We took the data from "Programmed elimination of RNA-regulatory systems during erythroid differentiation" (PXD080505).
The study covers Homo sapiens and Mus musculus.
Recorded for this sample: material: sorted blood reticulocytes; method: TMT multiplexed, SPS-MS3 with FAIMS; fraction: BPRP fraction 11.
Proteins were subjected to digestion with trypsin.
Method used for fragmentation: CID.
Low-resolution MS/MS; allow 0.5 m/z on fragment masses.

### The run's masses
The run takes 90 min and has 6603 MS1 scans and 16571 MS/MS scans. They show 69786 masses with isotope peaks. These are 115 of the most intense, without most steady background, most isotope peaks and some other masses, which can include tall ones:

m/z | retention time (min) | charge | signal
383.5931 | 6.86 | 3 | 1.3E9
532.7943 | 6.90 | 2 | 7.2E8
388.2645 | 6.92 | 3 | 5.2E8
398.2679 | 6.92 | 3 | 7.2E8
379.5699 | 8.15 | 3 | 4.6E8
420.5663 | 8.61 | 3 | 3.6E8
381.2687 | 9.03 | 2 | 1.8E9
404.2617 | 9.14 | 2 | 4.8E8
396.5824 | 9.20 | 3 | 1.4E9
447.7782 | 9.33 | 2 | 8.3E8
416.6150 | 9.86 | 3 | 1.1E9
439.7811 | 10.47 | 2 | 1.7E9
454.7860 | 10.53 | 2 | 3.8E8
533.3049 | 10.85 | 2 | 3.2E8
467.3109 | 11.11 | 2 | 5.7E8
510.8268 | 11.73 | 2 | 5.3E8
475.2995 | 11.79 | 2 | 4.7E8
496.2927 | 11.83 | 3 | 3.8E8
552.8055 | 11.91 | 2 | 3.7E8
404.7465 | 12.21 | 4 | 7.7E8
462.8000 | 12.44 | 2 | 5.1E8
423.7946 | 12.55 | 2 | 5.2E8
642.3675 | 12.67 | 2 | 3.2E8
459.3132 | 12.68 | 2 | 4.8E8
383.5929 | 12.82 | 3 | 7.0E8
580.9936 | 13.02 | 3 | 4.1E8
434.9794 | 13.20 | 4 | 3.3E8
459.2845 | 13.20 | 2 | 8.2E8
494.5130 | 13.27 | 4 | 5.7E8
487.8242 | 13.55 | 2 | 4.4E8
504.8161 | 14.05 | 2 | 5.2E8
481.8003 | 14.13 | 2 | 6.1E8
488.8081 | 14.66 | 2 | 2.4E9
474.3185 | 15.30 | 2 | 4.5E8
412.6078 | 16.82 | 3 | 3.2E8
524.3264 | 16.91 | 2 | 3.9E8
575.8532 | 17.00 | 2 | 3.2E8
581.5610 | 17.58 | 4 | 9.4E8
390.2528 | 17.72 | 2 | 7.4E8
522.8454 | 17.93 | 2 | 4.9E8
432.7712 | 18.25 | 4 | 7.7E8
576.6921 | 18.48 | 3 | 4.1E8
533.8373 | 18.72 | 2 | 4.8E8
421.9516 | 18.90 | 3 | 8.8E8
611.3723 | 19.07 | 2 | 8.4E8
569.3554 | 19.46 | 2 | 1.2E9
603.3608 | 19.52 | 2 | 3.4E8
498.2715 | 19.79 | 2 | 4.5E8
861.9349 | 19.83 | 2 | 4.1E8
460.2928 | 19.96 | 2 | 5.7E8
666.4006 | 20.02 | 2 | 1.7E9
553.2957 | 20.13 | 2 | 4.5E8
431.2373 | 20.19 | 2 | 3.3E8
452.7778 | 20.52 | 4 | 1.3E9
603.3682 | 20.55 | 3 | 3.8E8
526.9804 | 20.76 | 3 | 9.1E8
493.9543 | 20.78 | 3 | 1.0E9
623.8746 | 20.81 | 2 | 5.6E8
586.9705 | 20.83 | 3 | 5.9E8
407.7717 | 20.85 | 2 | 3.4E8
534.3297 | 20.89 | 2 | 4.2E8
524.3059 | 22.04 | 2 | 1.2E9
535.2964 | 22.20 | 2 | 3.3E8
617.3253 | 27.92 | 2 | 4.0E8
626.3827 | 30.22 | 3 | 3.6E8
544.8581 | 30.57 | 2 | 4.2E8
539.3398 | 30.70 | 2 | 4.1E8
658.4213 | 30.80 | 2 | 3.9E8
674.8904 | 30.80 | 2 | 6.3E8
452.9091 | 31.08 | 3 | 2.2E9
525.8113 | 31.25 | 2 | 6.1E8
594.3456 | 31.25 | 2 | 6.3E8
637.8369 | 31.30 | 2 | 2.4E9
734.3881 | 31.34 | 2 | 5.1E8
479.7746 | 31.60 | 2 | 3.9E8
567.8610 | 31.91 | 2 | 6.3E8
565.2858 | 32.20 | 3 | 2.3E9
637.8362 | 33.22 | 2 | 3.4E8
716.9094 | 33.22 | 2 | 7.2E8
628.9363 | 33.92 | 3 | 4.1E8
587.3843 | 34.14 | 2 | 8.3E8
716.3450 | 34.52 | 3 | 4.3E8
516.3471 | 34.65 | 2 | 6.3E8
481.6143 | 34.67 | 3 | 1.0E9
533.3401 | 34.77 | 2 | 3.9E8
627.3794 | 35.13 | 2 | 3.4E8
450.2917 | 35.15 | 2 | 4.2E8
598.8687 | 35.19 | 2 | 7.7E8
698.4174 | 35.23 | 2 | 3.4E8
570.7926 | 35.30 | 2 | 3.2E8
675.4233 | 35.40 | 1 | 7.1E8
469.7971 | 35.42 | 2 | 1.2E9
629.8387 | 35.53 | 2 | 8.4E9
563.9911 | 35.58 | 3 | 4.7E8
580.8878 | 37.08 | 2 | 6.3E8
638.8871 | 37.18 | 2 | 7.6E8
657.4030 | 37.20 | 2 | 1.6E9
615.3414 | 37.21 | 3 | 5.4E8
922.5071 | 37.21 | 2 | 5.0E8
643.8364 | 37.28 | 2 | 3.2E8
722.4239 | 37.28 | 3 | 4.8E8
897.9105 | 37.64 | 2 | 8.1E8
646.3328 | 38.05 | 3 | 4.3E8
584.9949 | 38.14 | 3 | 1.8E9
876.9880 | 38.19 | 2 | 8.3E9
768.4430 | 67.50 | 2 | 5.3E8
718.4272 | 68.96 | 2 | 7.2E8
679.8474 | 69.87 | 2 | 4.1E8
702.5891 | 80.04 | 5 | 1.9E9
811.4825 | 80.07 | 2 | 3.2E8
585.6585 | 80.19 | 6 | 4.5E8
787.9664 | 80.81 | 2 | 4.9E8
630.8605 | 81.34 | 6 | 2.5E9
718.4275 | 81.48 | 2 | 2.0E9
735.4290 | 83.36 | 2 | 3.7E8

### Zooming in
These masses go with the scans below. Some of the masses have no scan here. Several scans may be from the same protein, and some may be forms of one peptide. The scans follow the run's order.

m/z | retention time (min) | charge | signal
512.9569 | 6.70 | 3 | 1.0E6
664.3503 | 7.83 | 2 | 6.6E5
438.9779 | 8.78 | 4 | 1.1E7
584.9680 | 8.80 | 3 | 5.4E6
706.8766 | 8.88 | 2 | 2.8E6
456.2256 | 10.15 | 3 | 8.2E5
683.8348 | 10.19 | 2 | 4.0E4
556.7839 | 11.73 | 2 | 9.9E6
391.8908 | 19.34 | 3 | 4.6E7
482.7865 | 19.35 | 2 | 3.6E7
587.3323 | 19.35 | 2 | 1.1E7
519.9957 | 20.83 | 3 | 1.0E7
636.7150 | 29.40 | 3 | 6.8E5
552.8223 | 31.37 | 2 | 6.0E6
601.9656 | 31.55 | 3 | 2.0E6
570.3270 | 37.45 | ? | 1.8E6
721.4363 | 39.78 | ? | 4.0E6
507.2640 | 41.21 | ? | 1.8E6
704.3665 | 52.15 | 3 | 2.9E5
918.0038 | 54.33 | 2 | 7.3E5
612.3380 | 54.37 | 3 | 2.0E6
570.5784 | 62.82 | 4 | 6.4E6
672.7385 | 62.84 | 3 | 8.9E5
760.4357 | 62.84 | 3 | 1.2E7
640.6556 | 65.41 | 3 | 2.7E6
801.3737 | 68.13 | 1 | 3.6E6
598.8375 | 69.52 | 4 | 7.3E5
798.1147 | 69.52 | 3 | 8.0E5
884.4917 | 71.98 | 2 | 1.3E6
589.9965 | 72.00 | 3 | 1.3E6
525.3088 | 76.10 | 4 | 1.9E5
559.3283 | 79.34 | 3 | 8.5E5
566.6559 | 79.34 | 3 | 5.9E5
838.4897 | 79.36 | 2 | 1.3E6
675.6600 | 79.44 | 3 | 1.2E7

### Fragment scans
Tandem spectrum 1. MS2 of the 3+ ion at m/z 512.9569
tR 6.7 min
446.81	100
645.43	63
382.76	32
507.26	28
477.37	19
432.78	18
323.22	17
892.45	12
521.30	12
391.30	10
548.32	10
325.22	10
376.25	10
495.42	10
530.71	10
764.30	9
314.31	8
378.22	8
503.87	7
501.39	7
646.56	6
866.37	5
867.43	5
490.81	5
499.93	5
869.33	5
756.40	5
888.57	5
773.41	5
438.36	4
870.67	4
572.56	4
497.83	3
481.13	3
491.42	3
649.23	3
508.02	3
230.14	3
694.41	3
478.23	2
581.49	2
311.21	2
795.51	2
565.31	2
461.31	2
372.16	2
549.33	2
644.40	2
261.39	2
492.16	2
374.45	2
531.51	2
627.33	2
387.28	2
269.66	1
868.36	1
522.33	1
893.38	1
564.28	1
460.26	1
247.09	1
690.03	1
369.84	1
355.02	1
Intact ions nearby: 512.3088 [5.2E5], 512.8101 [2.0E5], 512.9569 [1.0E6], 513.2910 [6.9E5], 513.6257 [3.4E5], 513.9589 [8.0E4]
Likeliest peptide: [+229.1629]-GPHQDQPATK[+229.1629]
ID confidence: 99%
Next best: -
Matched peaks: 323.22 is y4++, 325.22 is b4++, 376.25 is y1, 382.76 is b5++, 446.81 is b6++, 477.37 is y2, 478.23 is y2 iso1, 495.42 is b7++, 507.26 is p-H2O+++, 521.30 is b3, 522.33 is b3 iso1, 530.71 is b8++, 548.32 is y3, 549.33 is y3 iso1, 581.49 is b9++, 645.43 is y4, 646.56 is y4 iso1, 649.23 is b4, 756.40 is y5-NH3, 764.30 is b5, 773.41 is y5, 888.57 is y6, 892.45 is b6, 893.38 is b6 iso1

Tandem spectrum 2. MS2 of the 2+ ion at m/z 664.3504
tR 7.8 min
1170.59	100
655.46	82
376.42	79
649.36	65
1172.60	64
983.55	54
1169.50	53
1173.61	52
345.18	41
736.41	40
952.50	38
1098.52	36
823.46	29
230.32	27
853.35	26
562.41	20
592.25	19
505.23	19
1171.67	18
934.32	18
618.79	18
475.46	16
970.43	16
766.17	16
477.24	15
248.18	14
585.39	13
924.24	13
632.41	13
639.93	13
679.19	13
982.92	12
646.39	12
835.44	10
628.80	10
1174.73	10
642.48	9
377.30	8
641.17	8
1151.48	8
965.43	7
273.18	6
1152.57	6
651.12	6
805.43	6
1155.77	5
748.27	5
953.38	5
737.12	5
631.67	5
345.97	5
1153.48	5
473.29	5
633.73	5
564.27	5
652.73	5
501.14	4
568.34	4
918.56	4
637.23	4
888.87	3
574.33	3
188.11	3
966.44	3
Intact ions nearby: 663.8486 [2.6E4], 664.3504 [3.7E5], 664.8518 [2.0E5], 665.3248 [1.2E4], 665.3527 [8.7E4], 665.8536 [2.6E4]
Likeliest peptide: [+229.1629]-DC[+57.0215]SSSSVK[+229.1629]
ID confidence: 99%
Next best: -
Matched peaks: 345.18 is b1, 376.42 is y1, 377.30 is y1 iso1, 475.46 is y2, 477.24 is a2, 505.23 is b2, 562.41 is y3, 564.27 is a3, 574.33 is b3-H2O, 592.25 is b3, 632.41 is y4-NH3, 649.36 is y4, 655.46 is p-H2O++, 679.19 is b4, 736.41 is y5, 748.27 is b5-H2O, 766.17 is b5, 805.43 is y6-H2O, 823.46 is y6, 853.35 is b6, 934.32 is b7-H2O, 952.50 is b7, 953.38 is b7 iso1, 965.43 is y7-H2O, 983.55 is y7

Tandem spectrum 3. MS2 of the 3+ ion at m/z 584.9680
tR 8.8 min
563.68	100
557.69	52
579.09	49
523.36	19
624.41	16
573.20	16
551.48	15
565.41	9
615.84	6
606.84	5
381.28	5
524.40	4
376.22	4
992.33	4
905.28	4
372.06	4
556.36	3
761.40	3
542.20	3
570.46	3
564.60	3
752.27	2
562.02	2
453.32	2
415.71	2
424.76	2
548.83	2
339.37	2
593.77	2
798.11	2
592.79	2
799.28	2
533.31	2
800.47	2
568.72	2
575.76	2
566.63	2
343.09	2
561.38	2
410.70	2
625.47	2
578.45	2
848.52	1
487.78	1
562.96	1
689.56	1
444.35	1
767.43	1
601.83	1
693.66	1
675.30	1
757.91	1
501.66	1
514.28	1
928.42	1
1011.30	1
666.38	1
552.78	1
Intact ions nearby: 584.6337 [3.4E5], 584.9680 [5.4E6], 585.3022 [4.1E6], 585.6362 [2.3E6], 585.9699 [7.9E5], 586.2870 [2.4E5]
Likeliest peptide: [+229.1629]-HM[+15.9949]NGYGSHTFK[+229.1629]
ID confidence: 99%
Next best: -
Matched peaks: 376.22 is y1, 381.28 is y4++, 523.36 is y2, 524.40 is y2 iso1, 556.36 is b8-H2O++, 563.68 is y8++, 565.41 is b8++, 579.09 is p-H2O+++, 606.84 is b9-H2O++, 615.84 is b9++, 624.41 is y3, 625.47 is y3 iso1, 761.40 is y4, 992.33 is b7

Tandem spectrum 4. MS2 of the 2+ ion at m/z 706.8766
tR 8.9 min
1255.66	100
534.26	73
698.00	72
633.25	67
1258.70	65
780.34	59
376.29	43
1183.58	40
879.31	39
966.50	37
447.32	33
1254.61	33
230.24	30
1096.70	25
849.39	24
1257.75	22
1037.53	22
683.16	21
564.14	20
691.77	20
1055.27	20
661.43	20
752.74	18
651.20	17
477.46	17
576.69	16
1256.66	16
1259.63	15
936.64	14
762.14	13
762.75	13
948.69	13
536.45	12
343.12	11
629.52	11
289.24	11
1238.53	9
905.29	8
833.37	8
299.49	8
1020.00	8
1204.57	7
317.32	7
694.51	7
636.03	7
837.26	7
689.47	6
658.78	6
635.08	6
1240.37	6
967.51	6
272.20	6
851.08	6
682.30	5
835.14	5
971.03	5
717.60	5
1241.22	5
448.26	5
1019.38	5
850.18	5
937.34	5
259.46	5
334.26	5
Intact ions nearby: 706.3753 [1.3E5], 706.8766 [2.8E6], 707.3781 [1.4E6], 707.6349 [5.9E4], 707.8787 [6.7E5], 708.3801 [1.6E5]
Likeliest peptide: [+229.1629]-SC[+57.0215]SSEVSAK[+229.1629]
ID confidence: 99%
Next best: -
Matched peaks: 289.24 is a1, 376.29 is y1, 447.32 is y2, 448.26 is y2 iso1, 477.46 is b2, 534.26 is y3, 536.45 is a3, 564.14 is b3, 633.25 is y4, 651.20 is b4, 698.00 is p-H2O++, 780.34 is b5, 849.39 is y6, 879.31 is b6, 936.64 is y7, 966.50 is b7, 967.51 is b7 iso1, 1019.38 is b8-H2O, 1037.53 is b8, 1096.70 is y8

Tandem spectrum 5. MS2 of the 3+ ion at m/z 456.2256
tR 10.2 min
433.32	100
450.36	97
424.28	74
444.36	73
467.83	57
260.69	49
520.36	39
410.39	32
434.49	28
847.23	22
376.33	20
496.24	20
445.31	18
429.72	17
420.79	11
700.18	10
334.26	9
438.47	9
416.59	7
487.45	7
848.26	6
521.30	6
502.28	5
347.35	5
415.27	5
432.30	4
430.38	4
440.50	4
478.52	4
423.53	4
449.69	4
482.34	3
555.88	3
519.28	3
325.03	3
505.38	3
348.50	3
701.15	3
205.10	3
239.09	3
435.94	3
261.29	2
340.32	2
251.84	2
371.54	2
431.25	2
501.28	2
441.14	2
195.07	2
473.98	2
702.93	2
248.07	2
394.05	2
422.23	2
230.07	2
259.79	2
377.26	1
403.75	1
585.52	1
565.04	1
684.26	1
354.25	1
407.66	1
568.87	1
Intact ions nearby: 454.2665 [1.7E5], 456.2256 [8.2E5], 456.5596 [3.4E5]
Likeliest peptide: THTMGGDFSGK[+229.1629]
ID confidence: 99%
Next best: -
Matched peaks: 239.09 is b2, 260.69 is y3++, 334.26 is y4++, 340.32 is b3, 376.33 is y1, 377.26 is y1 iso1, 424.28 is b8++, 433.32 is y2, 434.49 is y2 iso1, 450.36 is p-H2O+++, 467.83 is b9++, 496.24 is b10++, 520.36 is y3, 521.30 is y3 iso1, 700.18 is b7, 701.15 is b7 iso1, 847.23 is b8, 848.26 is b8 iso1

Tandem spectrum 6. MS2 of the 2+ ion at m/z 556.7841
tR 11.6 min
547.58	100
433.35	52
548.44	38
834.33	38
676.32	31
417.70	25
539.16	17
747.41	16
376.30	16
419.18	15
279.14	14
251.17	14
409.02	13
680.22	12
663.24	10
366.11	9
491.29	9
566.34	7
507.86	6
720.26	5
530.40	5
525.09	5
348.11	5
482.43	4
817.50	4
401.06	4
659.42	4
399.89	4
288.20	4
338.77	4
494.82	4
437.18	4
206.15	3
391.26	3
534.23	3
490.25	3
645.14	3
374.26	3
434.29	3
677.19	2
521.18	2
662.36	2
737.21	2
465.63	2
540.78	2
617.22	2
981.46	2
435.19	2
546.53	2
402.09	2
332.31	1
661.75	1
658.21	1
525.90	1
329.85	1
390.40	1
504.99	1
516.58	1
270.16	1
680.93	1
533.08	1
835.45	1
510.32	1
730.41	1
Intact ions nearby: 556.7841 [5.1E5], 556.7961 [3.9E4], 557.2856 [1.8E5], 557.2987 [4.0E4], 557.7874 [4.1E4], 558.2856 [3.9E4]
Likeliest peptide: MFSAENGK[+229.1629]
ID confidence: 99%
Next best: -
Matched peaks: 251.17 is a2, 279.14 is b2, 338.77 is y4++, 348.11 is b3-H2O, 366.11 is b3, 374.26 is y5++, 376.30 is y1, 417.70 is y6++, 419.18 is b4-H2O, 433.35 is y2, 434.29 is y2 iso1, 437.18 is b4, 491.29 is y7++, 530.40 is y3-NH3, 566.34 is b5, 659.42 is y4-NH3, 662.36 is b6-H2O, 663.24 is b6-NH3, 676.32 is y4, 677.19 is y4 iso1, 680.22 is b6, 720.26 is b7-NH3, 737.21 is b7, 747.41 is y5, 817.50 is y6-NH3, 834.33 is y6, 835.45 is y6 iso1

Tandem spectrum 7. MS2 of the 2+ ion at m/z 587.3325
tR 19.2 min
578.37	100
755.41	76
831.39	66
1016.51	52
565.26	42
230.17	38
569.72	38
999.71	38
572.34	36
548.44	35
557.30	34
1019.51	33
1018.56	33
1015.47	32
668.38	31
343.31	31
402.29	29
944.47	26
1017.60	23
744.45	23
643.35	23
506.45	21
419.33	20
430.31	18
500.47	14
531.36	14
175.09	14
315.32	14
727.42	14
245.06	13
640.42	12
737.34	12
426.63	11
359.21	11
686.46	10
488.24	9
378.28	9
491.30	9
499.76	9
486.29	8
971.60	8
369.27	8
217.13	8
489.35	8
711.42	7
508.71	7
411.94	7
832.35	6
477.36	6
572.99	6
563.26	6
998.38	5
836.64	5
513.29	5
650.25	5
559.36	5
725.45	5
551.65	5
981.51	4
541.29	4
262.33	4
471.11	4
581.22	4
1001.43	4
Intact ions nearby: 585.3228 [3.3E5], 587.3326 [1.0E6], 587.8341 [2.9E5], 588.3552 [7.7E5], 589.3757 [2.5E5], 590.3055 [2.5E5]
Likeliest peptide: [+229.1629]-LSTHSPFR
ID confidence: 99%
Next best: -
Matched peaks: 175.09 is y1, 315.32 is a1, 343.31 is b1, 378.28 is b5++, 402.29 is a2 or y3-NH3, 419.33 is y3, 430.31 is b2, 488.24 is y4-H2O, 500.47 is b7++, 506.45 is y4, 513.29 is b3-H2O, 531.36 is b3, 578.37 is p-H2O++, 640.42 is a4, 643.35 is y5, 668.38 is b4, 727.42 is y6-NH3 or a5, 737.34 is b5-H2O, 744.45 is y6, 755.41 is b5, 831.39 is y7, 832.35 is y7 iso1, 971.60 is a7, 981.51 is b7-H2O, 999.71 is b7

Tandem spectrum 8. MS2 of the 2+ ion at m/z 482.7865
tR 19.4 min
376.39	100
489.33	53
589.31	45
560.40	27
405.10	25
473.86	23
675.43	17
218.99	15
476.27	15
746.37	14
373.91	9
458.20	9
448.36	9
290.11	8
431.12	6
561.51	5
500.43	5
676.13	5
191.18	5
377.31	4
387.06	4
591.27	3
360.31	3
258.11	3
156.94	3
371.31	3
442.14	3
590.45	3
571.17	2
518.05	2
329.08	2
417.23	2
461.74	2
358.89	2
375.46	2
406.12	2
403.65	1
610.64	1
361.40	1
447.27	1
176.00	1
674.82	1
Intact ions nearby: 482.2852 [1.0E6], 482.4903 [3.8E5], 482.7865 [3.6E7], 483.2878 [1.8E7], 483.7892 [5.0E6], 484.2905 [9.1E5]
Likeliest peptide: FAADAIK[+229.1629]
ID confidence: 98%
Next best: -
Matched peaks: 191.18 is a2, 218.99 is b2, 290.11 is b3, 373.91 is y5++, 376.39 is y1, 377.31 is y1 iso1, 387.06 is b4-H2O, 405.10 is b4, 406.12 is b4 iso1, 458.20 is b5-H2O, 473.86 is p-H2O++, 476.27 is b5, 489.33 is y2, 560.40 is y3, 561.51 is y3 iso1, 571.17 is b6-H2O, 589.31 is b6, 590.45 is b6 iso1, 675.43 is y4, 746.37 is y5

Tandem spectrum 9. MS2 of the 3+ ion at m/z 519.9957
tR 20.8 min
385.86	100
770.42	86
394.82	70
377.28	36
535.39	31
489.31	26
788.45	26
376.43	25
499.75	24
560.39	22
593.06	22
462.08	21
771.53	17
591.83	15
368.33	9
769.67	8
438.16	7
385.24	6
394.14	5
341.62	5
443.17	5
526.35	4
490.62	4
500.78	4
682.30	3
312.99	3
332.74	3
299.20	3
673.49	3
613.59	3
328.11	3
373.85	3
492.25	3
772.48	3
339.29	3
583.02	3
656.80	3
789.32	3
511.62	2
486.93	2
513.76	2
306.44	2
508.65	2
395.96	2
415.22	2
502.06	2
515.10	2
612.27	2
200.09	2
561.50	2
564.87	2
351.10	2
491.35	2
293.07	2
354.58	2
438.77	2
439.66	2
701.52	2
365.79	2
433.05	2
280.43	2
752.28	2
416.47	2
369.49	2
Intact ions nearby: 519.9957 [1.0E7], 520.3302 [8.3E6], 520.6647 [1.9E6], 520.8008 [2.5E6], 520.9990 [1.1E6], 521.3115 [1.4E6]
Likeliest peptide: SSAQGK[+229.1629]PLALK[+229.1629]
ID confidence: 99%
Next best: -
Matched peaks: 385.86 is y5++, 394.82 is b6++, 462.08 is y9+++, 489.31 is y2, 499.75 is b8++, 535.39 is b9++, 560.39 is y3, 561.50 is y3 iso1, 591.83 is b10++, 593.06 is y7++, 673.49 is y4, 770.42 is y5 or b6-H2O, 788.45 is b6, 789.32 is b6 iso1

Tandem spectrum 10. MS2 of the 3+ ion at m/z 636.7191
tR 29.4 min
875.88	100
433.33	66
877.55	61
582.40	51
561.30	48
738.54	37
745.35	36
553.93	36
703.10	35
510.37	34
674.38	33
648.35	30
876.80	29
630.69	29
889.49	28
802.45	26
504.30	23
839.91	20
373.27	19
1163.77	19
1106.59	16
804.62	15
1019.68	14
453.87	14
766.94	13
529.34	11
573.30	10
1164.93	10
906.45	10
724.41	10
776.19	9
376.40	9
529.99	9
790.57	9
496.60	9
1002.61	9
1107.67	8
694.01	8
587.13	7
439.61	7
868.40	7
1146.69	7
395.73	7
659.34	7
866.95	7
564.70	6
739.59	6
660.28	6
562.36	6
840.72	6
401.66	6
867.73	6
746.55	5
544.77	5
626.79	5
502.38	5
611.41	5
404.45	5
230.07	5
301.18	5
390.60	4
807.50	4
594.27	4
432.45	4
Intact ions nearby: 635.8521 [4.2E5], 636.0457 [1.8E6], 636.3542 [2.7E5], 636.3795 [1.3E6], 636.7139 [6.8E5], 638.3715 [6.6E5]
Likeliest peptide: [+229.1629]-AGPRPVVLSGPSGAGK[+229.1629]
ID confidence: 99%
Next best: -
Matched peaks: 301.18 is b1, 373.27 is y6++, 376.40 is y1, 401.66 is y7++, 404.45 is b6++, 433.33 is y2, 453.87 is b7++, 504.30 is y3, 510.37 is b8++, 544.77 is b9-H2O++, 553.93 is b9++, 561.30 is y4, 562.36 is y4 iso1, 573.30 is b10-H2O++, 582.40 is b10++, 594.27 is b4-NH3, 611.41 is b4, 648.35 is y5, 674.38 is b12++, 694.01 is b13-H2O++, 703.10 is b13++, 738.54 is b14++, 745.35 is y6, 766.94 is b15++ or y14-H2O++, 776.19 is y14++, 802.45 is y7, 804.62 is y15++, 807.50 is b6, 889.49 is y8, 906.45 is b7, 1002.61 is y9, 1019.68 is b8, 1106.59 is b9, 1107.67 is b9 iso1, 1146.69 is b10-NH3, 1163.77 is b10, 1164.93 is b10 iso1

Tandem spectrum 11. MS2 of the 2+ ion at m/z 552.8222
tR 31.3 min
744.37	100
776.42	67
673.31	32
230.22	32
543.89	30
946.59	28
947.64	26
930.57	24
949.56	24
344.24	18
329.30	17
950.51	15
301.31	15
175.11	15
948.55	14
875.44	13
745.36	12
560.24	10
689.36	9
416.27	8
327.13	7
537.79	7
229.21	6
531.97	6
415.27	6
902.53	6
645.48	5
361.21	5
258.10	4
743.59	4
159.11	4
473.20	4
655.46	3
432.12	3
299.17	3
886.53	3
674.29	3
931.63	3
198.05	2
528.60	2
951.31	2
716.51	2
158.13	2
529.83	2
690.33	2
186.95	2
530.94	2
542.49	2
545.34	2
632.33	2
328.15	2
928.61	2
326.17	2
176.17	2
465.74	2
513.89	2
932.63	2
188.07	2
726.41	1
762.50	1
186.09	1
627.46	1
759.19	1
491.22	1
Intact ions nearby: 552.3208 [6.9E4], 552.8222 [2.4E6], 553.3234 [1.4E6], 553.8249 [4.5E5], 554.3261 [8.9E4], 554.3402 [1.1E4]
Likeliest peptide: [+229.1629]-VSGSLAWR
ID confidence: 99%
Next best: -
Matched peaks: 158.13 is y1-NH3, 159.11 is imm(W), 175.11 is y1, 301.31 is a1, 329.30 is b1, 344.24 is y2-NH3, 361.21 is y2, 415.27 is y3-NH3, 416.27 is b2, 432.12 is y3, 473.20 is b3, 543.89 is p-H2O++, 560.24 is b4, 645.48 is a5, 655.46 is b5-H2O, 673.31 is b5, 674.29 is b5 iso1, 689.36 is y6, 690.33 is y6 iso1, 716.51 is a6, 744.37 is b6, 745.36 is b6 iso1, 776.42 is y7, 902.53 is a7, 930.57 is b7, 931.63 is b7 iso1

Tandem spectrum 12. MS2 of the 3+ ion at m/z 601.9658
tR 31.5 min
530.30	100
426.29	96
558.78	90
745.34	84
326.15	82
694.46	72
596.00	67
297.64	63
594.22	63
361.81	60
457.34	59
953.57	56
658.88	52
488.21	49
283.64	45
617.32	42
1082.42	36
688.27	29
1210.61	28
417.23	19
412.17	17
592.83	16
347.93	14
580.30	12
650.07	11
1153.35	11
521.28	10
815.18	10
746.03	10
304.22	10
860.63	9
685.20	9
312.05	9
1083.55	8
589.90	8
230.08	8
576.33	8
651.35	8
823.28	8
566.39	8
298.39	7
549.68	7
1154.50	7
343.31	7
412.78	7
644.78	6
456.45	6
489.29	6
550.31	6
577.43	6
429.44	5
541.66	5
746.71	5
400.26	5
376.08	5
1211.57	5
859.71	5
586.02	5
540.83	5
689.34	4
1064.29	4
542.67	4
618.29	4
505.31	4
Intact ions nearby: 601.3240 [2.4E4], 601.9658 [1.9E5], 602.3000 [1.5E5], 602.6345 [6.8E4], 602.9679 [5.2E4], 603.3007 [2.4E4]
Likeliest peptide: no reliable match

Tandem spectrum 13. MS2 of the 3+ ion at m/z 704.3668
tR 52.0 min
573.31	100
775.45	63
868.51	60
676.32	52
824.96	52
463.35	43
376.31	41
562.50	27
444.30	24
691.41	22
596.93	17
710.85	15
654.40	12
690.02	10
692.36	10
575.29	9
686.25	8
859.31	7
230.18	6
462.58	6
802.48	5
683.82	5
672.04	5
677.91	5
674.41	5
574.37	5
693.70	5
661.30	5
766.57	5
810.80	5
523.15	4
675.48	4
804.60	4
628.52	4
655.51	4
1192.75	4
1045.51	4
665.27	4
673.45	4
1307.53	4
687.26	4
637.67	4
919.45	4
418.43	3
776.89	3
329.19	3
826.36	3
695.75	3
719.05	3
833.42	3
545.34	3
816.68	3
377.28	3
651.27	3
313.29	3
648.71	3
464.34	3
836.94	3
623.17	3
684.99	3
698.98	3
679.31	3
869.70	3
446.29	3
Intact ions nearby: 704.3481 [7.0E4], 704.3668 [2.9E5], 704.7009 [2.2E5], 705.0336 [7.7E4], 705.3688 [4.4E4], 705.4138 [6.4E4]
Likeliest peptide: [+229.1629]-GQQMQENFDIEVSK[+229.1629]
ID confidence: 99%
Next best: -
Matched peaks: 376.31 is y1, 377.28 is y1 iso1, 446.29 is y2-NH3, 463.35 is y2, 464.34 is y2 iso1, 562.50 is y3, 596.93 is b8++, 654.40 is b9++, 673.45 is y4-H2O, 691.41 is y4, 692.36 is y4 iso1, 710.85 is b10++, 775.45 is b11++, 802.48 is b5, 804.60 is y5, 824.96 is b12++, 868.51 is b13++, 1045.51 is b7, 1192.75 is b8, 1307.53 is b9

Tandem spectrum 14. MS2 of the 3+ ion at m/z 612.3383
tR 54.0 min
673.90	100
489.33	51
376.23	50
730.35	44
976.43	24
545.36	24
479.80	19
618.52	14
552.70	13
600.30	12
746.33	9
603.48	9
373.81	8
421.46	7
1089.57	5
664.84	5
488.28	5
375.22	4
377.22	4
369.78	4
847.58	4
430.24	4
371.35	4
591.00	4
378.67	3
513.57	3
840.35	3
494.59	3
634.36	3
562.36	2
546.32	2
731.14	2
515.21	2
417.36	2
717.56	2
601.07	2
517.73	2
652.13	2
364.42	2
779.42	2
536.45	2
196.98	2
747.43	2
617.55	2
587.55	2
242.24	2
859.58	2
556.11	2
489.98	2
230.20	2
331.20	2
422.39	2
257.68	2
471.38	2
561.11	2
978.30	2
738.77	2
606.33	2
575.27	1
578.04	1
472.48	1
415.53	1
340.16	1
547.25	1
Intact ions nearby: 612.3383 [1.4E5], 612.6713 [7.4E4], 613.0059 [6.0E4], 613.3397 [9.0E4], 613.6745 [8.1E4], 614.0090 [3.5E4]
Likeliest peptide: [+229.1629]-ELNC[+57.0215]TELQELK[+229.1629]
ID confidence: 98%
Next best: -
Matched peaks: 373.81 is y4++ or b4++, 376.23 is y1, 377.22 is y1 iso1, 430.24 is y5++, 479.80 is b6-H2O++, 489.33 is y2, 545.36 is b7++ or y7++, 600.30 is b8-H2O++ or y3-H2O, 618.52 is y3, 664.84 is b9-H2O++, 673.90 is b9++, 730.35 is b10++, 746.33 is b4, 747.43 is b4 iso1, 976.43 is b6

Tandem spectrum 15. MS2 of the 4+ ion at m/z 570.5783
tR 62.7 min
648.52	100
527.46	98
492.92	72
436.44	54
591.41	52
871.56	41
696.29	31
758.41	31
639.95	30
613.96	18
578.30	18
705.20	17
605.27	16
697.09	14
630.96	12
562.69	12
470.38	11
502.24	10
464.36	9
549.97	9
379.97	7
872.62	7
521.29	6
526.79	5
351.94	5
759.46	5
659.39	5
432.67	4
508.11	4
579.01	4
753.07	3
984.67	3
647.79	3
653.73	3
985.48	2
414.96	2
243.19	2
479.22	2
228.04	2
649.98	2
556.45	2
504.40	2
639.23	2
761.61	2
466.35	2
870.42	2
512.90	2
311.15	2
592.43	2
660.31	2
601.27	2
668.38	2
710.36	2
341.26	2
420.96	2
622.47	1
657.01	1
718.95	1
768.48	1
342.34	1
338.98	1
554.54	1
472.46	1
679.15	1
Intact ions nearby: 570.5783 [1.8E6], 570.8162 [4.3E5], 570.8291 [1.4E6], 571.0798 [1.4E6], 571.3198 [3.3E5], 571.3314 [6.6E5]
Likeliest peptide: [+229.1629]-GLSGDVLINGAPQPAHFK[+229.1629]
ID confidence: 99%
Next best: -
Matched peaks: 414.96 is y5++, 436.44 is b7++, 470.38 is y11+++ or b3-NH3, 492.92 is b8++, 527.46 is y7++, 549.97 is b9++, 562.69 is y8++, 578.30 is b10++, 591.41 is y9++, 605.27 is b11-H2O++ or b11-NH3++, 613.96 is b11++, 648.52 is y10++, 659.39 is b5, 705.20 is y11++, 758.41 is b6, 759.46 is b6 iso1, 761.61 is y12++, 871.56 is b7, 872.62 is b7 iso1, 984.67 is b8, 985.48 is b8 iso1

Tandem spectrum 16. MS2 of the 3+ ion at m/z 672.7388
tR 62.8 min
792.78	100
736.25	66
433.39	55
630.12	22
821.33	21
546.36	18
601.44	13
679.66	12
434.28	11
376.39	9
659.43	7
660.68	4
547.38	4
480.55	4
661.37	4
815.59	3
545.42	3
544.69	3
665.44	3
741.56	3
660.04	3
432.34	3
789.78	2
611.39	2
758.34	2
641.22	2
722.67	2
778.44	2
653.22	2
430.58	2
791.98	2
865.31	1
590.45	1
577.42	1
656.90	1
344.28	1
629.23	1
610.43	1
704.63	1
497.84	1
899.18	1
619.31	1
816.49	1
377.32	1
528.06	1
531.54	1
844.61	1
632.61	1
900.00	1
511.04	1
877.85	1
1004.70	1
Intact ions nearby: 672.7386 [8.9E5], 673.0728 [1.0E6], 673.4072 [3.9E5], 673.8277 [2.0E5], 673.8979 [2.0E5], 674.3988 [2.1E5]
Likeliest peptide: [+229.1629]-NLHHEVELGVLLGK[+229.1629]
ID confidence: 99%
Next best: -
Matched peaks: 376.39 is y1, 377.32 is y1 iso1, 433.39 is y2, 434.28 is y2 iso1, 480.55 is b6++, 544.69 is b7++, 546.36 is y3, 547.38 is y3 iso1, 601.44 is b8++, 630.12 is b9++, 659.43 is y4, 679.66 is b10++, 736.25 is b11++, 741.56 is y5-NH3, 758.34 is y5, 792.78 is b12++, 815.59 is y6, 816.49 is y6 iso1, 821.33 is b13++

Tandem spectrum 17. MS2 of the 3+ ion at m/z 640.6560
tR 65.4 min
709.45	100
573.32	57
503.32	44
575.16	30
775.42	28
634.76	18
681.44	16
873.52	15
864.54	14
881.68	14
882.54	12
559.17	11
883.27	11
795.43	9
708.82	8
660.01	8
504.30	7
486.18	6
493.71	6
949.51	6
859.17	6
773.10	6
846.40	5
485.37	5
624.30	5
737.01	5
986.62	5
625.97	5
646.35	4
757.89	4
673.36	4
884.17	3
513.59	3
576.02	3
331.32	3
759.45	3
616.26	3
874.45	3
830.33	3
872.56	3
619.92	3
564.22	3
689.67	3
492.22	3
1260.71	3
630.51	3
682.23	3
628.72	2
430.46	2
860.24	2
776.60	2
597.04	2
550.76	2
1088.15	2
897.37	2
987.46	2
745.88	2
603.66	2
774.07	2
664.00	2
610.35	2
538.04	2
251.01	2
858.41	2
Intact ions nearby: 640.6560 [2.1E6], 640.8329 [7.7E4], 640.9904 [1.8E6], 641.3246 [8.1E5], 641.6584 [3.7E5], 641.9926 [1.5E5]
Likeliest peptide: [+229.1629]-TVESEAASYLDQISR, carrying a sodium ion in place of a proton (+21.982 Da) at an undetermined site
ID confidence: 90%
Next best: -
Matched peaks: 331.32 is b1, 430.46 is b2, 503.32 is y4, 504.30 is y4 iso1, 559.17 is b3, 573.32 is y10++, 575.16 is b9-H2O++, 634.76 is p-H2O+++, 646.35 is b4, 681.44 is y12++, 709.45 is b11++, 745.88 is y13++, 775.42 is b5, 776.60 is b5 iso1, 795.43 is y14++, 846.40 is b6, 864.54 is b14-H2O++, 873.52 is b14++

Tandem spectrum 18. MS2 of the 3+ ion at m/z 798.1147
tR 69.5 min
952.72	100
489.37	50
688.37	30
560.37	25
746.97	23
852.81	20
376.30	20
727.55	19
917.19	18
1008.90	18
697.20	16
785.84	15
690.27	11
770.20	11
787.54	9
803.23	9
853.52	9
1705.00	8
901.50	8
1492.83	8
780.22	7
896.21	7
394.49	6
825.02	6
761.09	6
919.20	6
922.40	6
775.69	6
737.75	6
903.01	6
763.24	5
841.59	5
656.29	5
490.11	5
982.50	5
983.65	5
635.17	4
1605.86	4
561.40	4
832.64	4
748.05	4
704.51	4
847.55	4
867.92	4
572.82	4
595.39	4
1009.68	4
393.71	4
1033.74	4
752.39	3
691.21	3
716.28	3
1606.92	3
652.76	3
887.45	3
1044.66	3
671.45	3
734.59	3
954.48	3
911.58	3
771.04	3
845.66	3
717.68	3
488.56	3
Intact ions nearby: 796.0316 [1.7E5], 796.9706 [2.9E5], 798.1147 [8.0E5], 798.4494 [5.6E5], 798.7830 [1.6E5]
Likeliest peptide: IVITGDADIDHDQVLVQAIK[+229.1629]
ID confidence: 99%
Next best: -
Matched peaks: 376.30 is y1, 394.49 is y5++, 489.37 is y2, 560.37 is y3, 561.40 is y3 iso1, 671.45 is y4-NH3, 688.37 is y4 or b13-H2O++, 697.20 is b13++, 727.55 is y18+++, 746.97 is b14++, 787.54 is y5, 803.23 is b15++, 852.81 is b16++ or y13-H2O++, 917.19 is b17++, 952.72 is b18++, 1008.90 is b19++, 1492.83 is b14, 1605.86 is b15, 1606.92 is b15 iso1, 1705.00 is b16

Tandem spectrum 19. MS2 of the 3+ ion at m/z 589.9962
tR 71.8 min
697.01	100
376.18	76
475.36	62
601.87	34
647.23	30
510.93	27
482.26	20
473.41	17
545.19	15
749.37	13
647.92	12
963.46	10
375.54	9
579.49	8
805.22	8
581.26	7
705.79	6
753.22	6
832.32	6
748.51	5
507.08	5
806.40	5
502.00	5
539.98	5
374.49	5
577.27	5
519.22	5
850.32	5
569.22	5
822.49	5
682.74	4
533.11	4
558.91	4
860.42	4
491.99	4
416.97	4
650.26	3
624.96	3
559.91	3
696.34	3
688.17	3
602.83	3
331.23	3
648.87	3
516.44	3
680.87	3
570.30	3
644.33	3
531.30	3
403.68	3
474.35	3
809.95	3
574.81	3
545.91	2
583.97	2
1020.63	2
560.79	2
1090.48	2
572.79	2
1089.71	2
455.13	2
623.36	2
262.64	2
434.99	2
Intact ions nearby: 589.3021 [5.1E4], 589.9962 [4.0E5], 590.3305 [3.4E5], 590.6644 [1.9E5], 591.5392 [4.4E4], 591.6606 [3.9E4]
Likeliest peptide: [+229.1629]-SN[+0.9840]SMVTLGC[+57.0215]LVK[+229.1629]
ID confidence: 95%
Next best: -
Matched peaks: 375.54 is b5++, 376.18 is y1, 473.41 is b7-H2O++, 475.36 is y2, 482.26 is b7++, 519.22 is b3, 647.23 is b10++, 650.26 is b4, 697.01 is b11++, 748.51 is y4, 749.37 is b5, 805.22 is y5, 806.40 is y5 iso1, 850.32 is b6, 963.46 is b7, 1020.63 is b8

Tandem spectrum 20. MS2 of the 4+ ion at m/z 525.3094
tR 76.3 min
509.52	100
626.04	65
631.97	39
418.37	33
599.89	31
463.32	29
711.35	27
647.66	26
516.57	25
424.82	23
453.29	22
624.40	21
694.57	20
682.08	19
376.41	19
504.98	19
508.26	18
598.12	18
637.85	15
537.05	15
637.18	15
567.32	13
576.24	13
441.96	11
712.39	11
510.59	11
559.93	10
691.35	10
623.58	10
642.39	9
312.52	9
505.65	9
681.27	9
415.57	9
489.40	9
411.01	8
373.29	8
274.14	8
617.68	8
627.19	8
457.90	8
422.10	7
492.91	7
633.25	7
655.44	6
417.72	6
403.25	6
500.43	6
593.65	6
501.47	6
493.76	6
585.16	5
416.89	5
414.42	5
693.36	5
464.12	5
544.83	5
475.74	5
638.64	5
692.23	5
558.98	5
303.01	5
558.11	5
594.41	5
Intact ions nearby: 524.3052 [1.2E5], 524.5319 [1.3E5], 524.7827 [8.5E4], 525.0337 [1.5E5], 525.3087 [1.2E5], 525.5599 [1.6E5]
Likeliest peptide: [+229.1629]-AIPSLHGPLM[+15.9949]VLNHVVR
ID confidence: 99%
Next best: -
Matched peaks: 274.14 is y2, 373.29 is y3, 424.82 is b6++, 453.29 is b7++, 599.89 is y16+++, 624.40 is y5, 626.04 is y11++, 631.97 is b10++, 681.27 is b11++, 693.36 is b5-H2O, 694.57 is y12++, 711.35 is b5, 712.39 is b5 iso1

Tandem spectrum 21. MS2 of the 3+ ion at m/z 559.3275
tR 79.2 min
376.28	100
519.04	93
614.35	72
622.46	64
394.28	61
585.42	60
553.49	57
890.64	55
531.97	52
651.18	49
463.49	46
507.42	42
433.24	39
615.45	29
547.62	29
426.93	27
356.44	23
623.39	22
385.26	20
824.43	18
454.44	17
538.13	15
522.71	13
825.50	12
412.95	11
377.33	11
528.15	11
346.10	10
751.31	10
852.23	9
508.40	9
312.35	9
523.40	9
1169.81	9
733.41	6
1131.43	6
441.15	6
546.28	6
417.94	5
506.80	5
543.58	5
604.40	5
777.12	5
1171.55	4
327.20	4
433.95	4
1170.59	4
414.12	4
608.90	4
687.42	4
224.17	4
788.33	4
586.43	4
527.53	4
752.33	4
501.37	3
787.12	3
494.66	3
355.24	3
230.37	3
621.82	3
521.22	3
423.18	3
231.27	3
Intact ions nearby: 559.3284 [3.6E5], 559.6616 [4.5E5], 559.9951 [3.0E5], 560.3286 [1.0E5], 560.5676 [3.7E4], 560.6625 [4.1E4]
Likeliest peptide: [+229.1629]-ASLLPLTEDMK[+229.1629]
ID confidence: 99%
Next best: -
Matched peaks: 356.44 is b5++, 376.28 is y1, 377.33 is y1 iso1, 412.95 is b6++, 426.93 is y5++, 454.44 is b7-H2O++, 463.49 is b7++, 501.37 is b3, 507.42 is y2, 508.40 is y2 iso1, 519.04 is b8-H2O++, 522.71 is y7-H2O++, 528.15 is b8++, 531.97 is y7++, 553.49 is p-H2O+++, 585.42 is b9++, 604.40 is y3-H2O, 614.35 is b4, 615.45 is b4 iso1, 622.46 is y3, 623.39 is y3 iso1, 651.18 is b10++, 733.41 is y4-H2O, 751.31 is y4, 752.33 is y4 iso1, 824.43 is b6, 825.50 is b6 iso1, 852.23 is y5, 1169.81 is b9

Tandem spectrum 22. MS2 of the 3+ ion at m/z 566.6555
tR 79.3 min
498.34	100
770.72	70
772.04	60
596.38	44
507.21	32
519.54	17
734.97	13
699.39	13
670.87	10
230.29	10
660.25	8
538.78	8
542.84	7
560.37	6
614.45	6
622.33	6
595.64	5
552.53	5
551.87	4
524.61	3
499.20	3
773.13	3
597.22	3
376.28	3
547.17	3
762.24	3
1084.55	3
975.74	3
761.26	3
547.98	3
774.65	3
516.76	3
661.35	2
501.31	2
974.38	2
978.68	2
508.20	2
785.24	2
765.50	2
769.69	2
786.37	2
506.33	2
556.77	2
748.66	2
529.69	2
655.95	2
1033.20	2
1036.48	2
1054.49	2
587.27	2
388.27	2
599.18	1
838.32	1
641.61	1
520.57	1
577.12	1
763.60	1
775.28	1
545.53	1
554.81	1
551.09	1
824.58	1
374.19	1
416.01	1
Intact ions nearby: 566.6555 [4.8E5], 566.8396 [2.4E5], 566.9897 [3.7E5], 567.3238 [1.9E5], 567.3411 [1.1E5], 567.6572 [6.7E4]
Against scan 21, this peptide measures about 21.98 Da heavier. Recurring here: that scan's b3, b4, b6, y1, y2 and y3. Shifted by that mass, divided by the ion's charge: scan 21's b8++ to 538.78, y7++ to 542.84.
Likeliest peptide: [+229.1629]-ASLLPLTEDMK[+229.1629] with a sodium ion in place of a proton (+21.982 Da); the site is not settled
ID confidence: 90%
Next best: -
Matched peaks: 376.28 is y1, 501.31 is b3, 507.21 is y2, 508.20 is y2 iso1, 538.78 is b8++, 542.84 is y7++, 596.38 is b9++ or b4-H2O, 614.45 is b4, 622.33 is y3, 699.39 is y10++, 824.58 is b6, 1084.55 is y7

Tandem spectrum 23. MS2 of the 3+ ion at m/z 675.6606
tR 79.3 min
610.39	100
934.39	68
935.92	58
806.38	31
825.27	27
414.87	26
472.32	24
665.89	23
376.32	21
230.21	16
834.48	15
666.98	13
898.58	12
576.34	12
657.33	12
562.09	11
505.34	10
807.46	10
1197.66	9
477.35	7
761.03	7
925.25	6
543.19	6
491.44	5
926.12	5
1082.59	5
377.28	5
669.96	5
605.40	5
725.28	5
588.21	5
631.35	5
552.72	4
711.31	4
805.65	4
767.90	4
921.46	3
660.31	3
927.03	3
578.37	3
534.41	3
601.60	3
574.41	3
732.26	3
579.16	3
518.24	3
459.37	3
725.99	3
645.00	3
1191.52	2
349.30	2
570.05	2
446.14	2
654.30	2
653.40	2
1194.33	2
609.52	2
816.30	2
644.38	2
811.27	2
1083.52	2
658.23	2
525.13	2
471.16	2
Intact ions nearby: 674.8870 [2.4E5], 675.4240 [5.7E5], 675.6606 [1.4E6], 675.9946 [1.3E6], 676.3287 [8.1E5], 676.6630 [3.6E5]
Likeliest peptide: unassigned

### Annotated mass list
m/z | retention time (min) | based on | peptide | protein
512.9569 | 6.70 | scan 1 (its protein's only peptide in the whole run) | [+229.1629]-GPHQDQPATK[+229.1629] | Kdm8 (rests on one peptide)
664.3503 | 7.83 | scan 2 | [+229.1629]-DC[+57.0215]SSSSVK[+229.1629] | Dph7
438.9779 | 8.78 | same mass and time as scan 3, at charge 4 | [+229.1629]-HM[+15.9949]NGYGSHTFK[+229.1629] | Cat
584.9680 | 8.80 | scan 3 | [+229.1629]-HM[+15.9949]NGYGSHTFK[+229.1629] | Cat
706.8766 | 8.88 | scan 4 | [+229.1629]-SC[+57.0215]SSEVSAK[+229.1629] | Tpp2
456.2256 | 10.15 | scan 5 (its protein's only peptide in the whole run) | THTMGGDFSGK[+229.1629] | Kif2a (rests on one peptide)
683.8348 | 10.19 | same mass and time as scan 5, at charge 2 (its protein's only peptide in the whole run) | THTMGGDFSGK[+229.1629] | Kif2a (rests on one peptide)
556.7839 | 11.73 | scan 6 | MFSAENGK[+229.1629] | Taldo1
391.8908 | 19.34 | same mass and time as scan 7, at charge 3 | [+229.1629]-LSTHSPFR | Epb41
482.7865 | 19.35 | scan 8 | FAADAIK[+229.1629] | Taldo1
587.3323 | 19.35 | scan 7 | [+229.1629]-LSTHSPFR | Epb41
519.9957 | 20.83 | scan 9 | SSAQGK[+229.1629]PLALK[+229.1629] | Rangap1
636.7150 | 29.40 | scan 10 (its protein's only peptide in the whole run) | [+229.1629]-AGPRPVVLSGPSGAGK[+229.1629] | Guk1 (rests on one peptide)
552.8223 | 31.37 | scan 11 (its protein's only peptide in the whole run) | [+229.1629]-VSGSLAWR | Ngly1 (rests on one peptide)
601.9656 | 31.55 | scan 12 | unknown | -
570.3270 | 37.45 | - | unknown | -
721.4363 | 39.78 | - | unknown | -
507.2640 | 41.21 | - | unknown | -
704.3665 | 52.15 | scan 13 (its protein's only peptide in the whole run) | [+229.1629]-GQQMQENFDIEVSK[+229.1629] | DDHD1 (rests on one peptide)
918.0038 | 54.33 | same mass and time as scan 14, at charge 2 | [+229.1629]-ELNC[+57.0215]TELQELK[+229.1629] | Tbc1d24
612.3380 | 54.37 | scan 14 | [+229.1629]-ELNC[+57.0215]TELQELK[+229.1629] | Tbc1d24
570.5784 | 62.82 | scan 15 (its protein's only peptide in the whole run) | [+229.1629]-GLSGDVLINGAPQPAHFK[+229.1629] | Abcg2 (rests on one peptide)
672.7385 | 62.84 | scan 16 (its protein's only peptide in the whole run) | [+229.1629]-NLHHEVELGVLLGK[+229.1629] | Fahd1 (rests on one peptide)
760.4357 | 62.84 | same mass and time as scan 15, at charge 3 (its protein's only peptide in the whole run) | [+229.1629]-GLSGDVLINGAPQPAHFK[+229.1629] | Abcg2 (rests on one peptide)
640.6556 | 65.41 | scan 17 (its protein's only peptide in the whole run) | [+229.1629]-TVESEAASYLDQISR with a sodium ion in place of a proton (+21.982 Da) (unlocalised) | Psme3 (rests on one peptide)
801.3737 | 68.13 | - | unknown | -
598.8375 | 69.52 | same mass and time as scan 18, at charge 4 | IVITGDADIDHDQVLVQAIK[+229.1629] | Epb41
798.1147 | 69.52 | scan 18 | IVITGDADIDHDQVLVQAIK[+229.1629] | Epb41
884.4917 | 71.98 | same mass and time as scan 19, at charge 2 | [+229.1629]-SN[+0.9840]SMVTLGC[+57.0215]LVK[+229.1629] | -
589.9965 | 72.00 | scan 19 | [+229.1629]-SN[+0.9840]SMVTLGC[+57.0215]LVK[+229.1629] | -
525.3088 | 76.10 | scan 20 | [+229.1629]-AIPSLHGPLM[+15.9949]VLNHVVR | Rangap1
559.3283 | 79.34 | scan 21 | [+229.1629]-ASLLPLTEDMK[+229.1629] | Dph7
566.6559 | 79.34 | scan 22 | [+229.1629]-ASLLPLTEDMK[+229.1629] and a sodium ion in place of a proton (+21.982 Da), position not fixed by the fragments | Dph7
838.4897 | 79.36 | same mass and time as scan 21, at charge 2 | [+229.1629]-ASLLPLTEDMK[+229.1629] | Dph7
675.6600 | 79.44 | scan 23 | unknown | -

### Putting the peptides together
- Scans 2, 21 and 22: 2 peptides of Diphthine methyltransferase (Dph7, Q9CYU6). These scans cover residues 402-412 and 416-423 of its 477 residues.
- Scans 6 and 8: 2 peptides of Transaldolase (Taldo1, Q93092). These scans cover residues 315-321 and 330-337 of its 337 residues.
- Scans 7 and 18: 2 peptides of Protein 4.1 (Epb41, P48193). These scans cover residues 702-709 and 814-833 of its 858 residues.
- Scans 9 and 20: 2 peptides of Ran GTPase-activating protein 1 (Rangap1, P46061). These scans cover residues 173-183 and 533-549 of its 589 residues.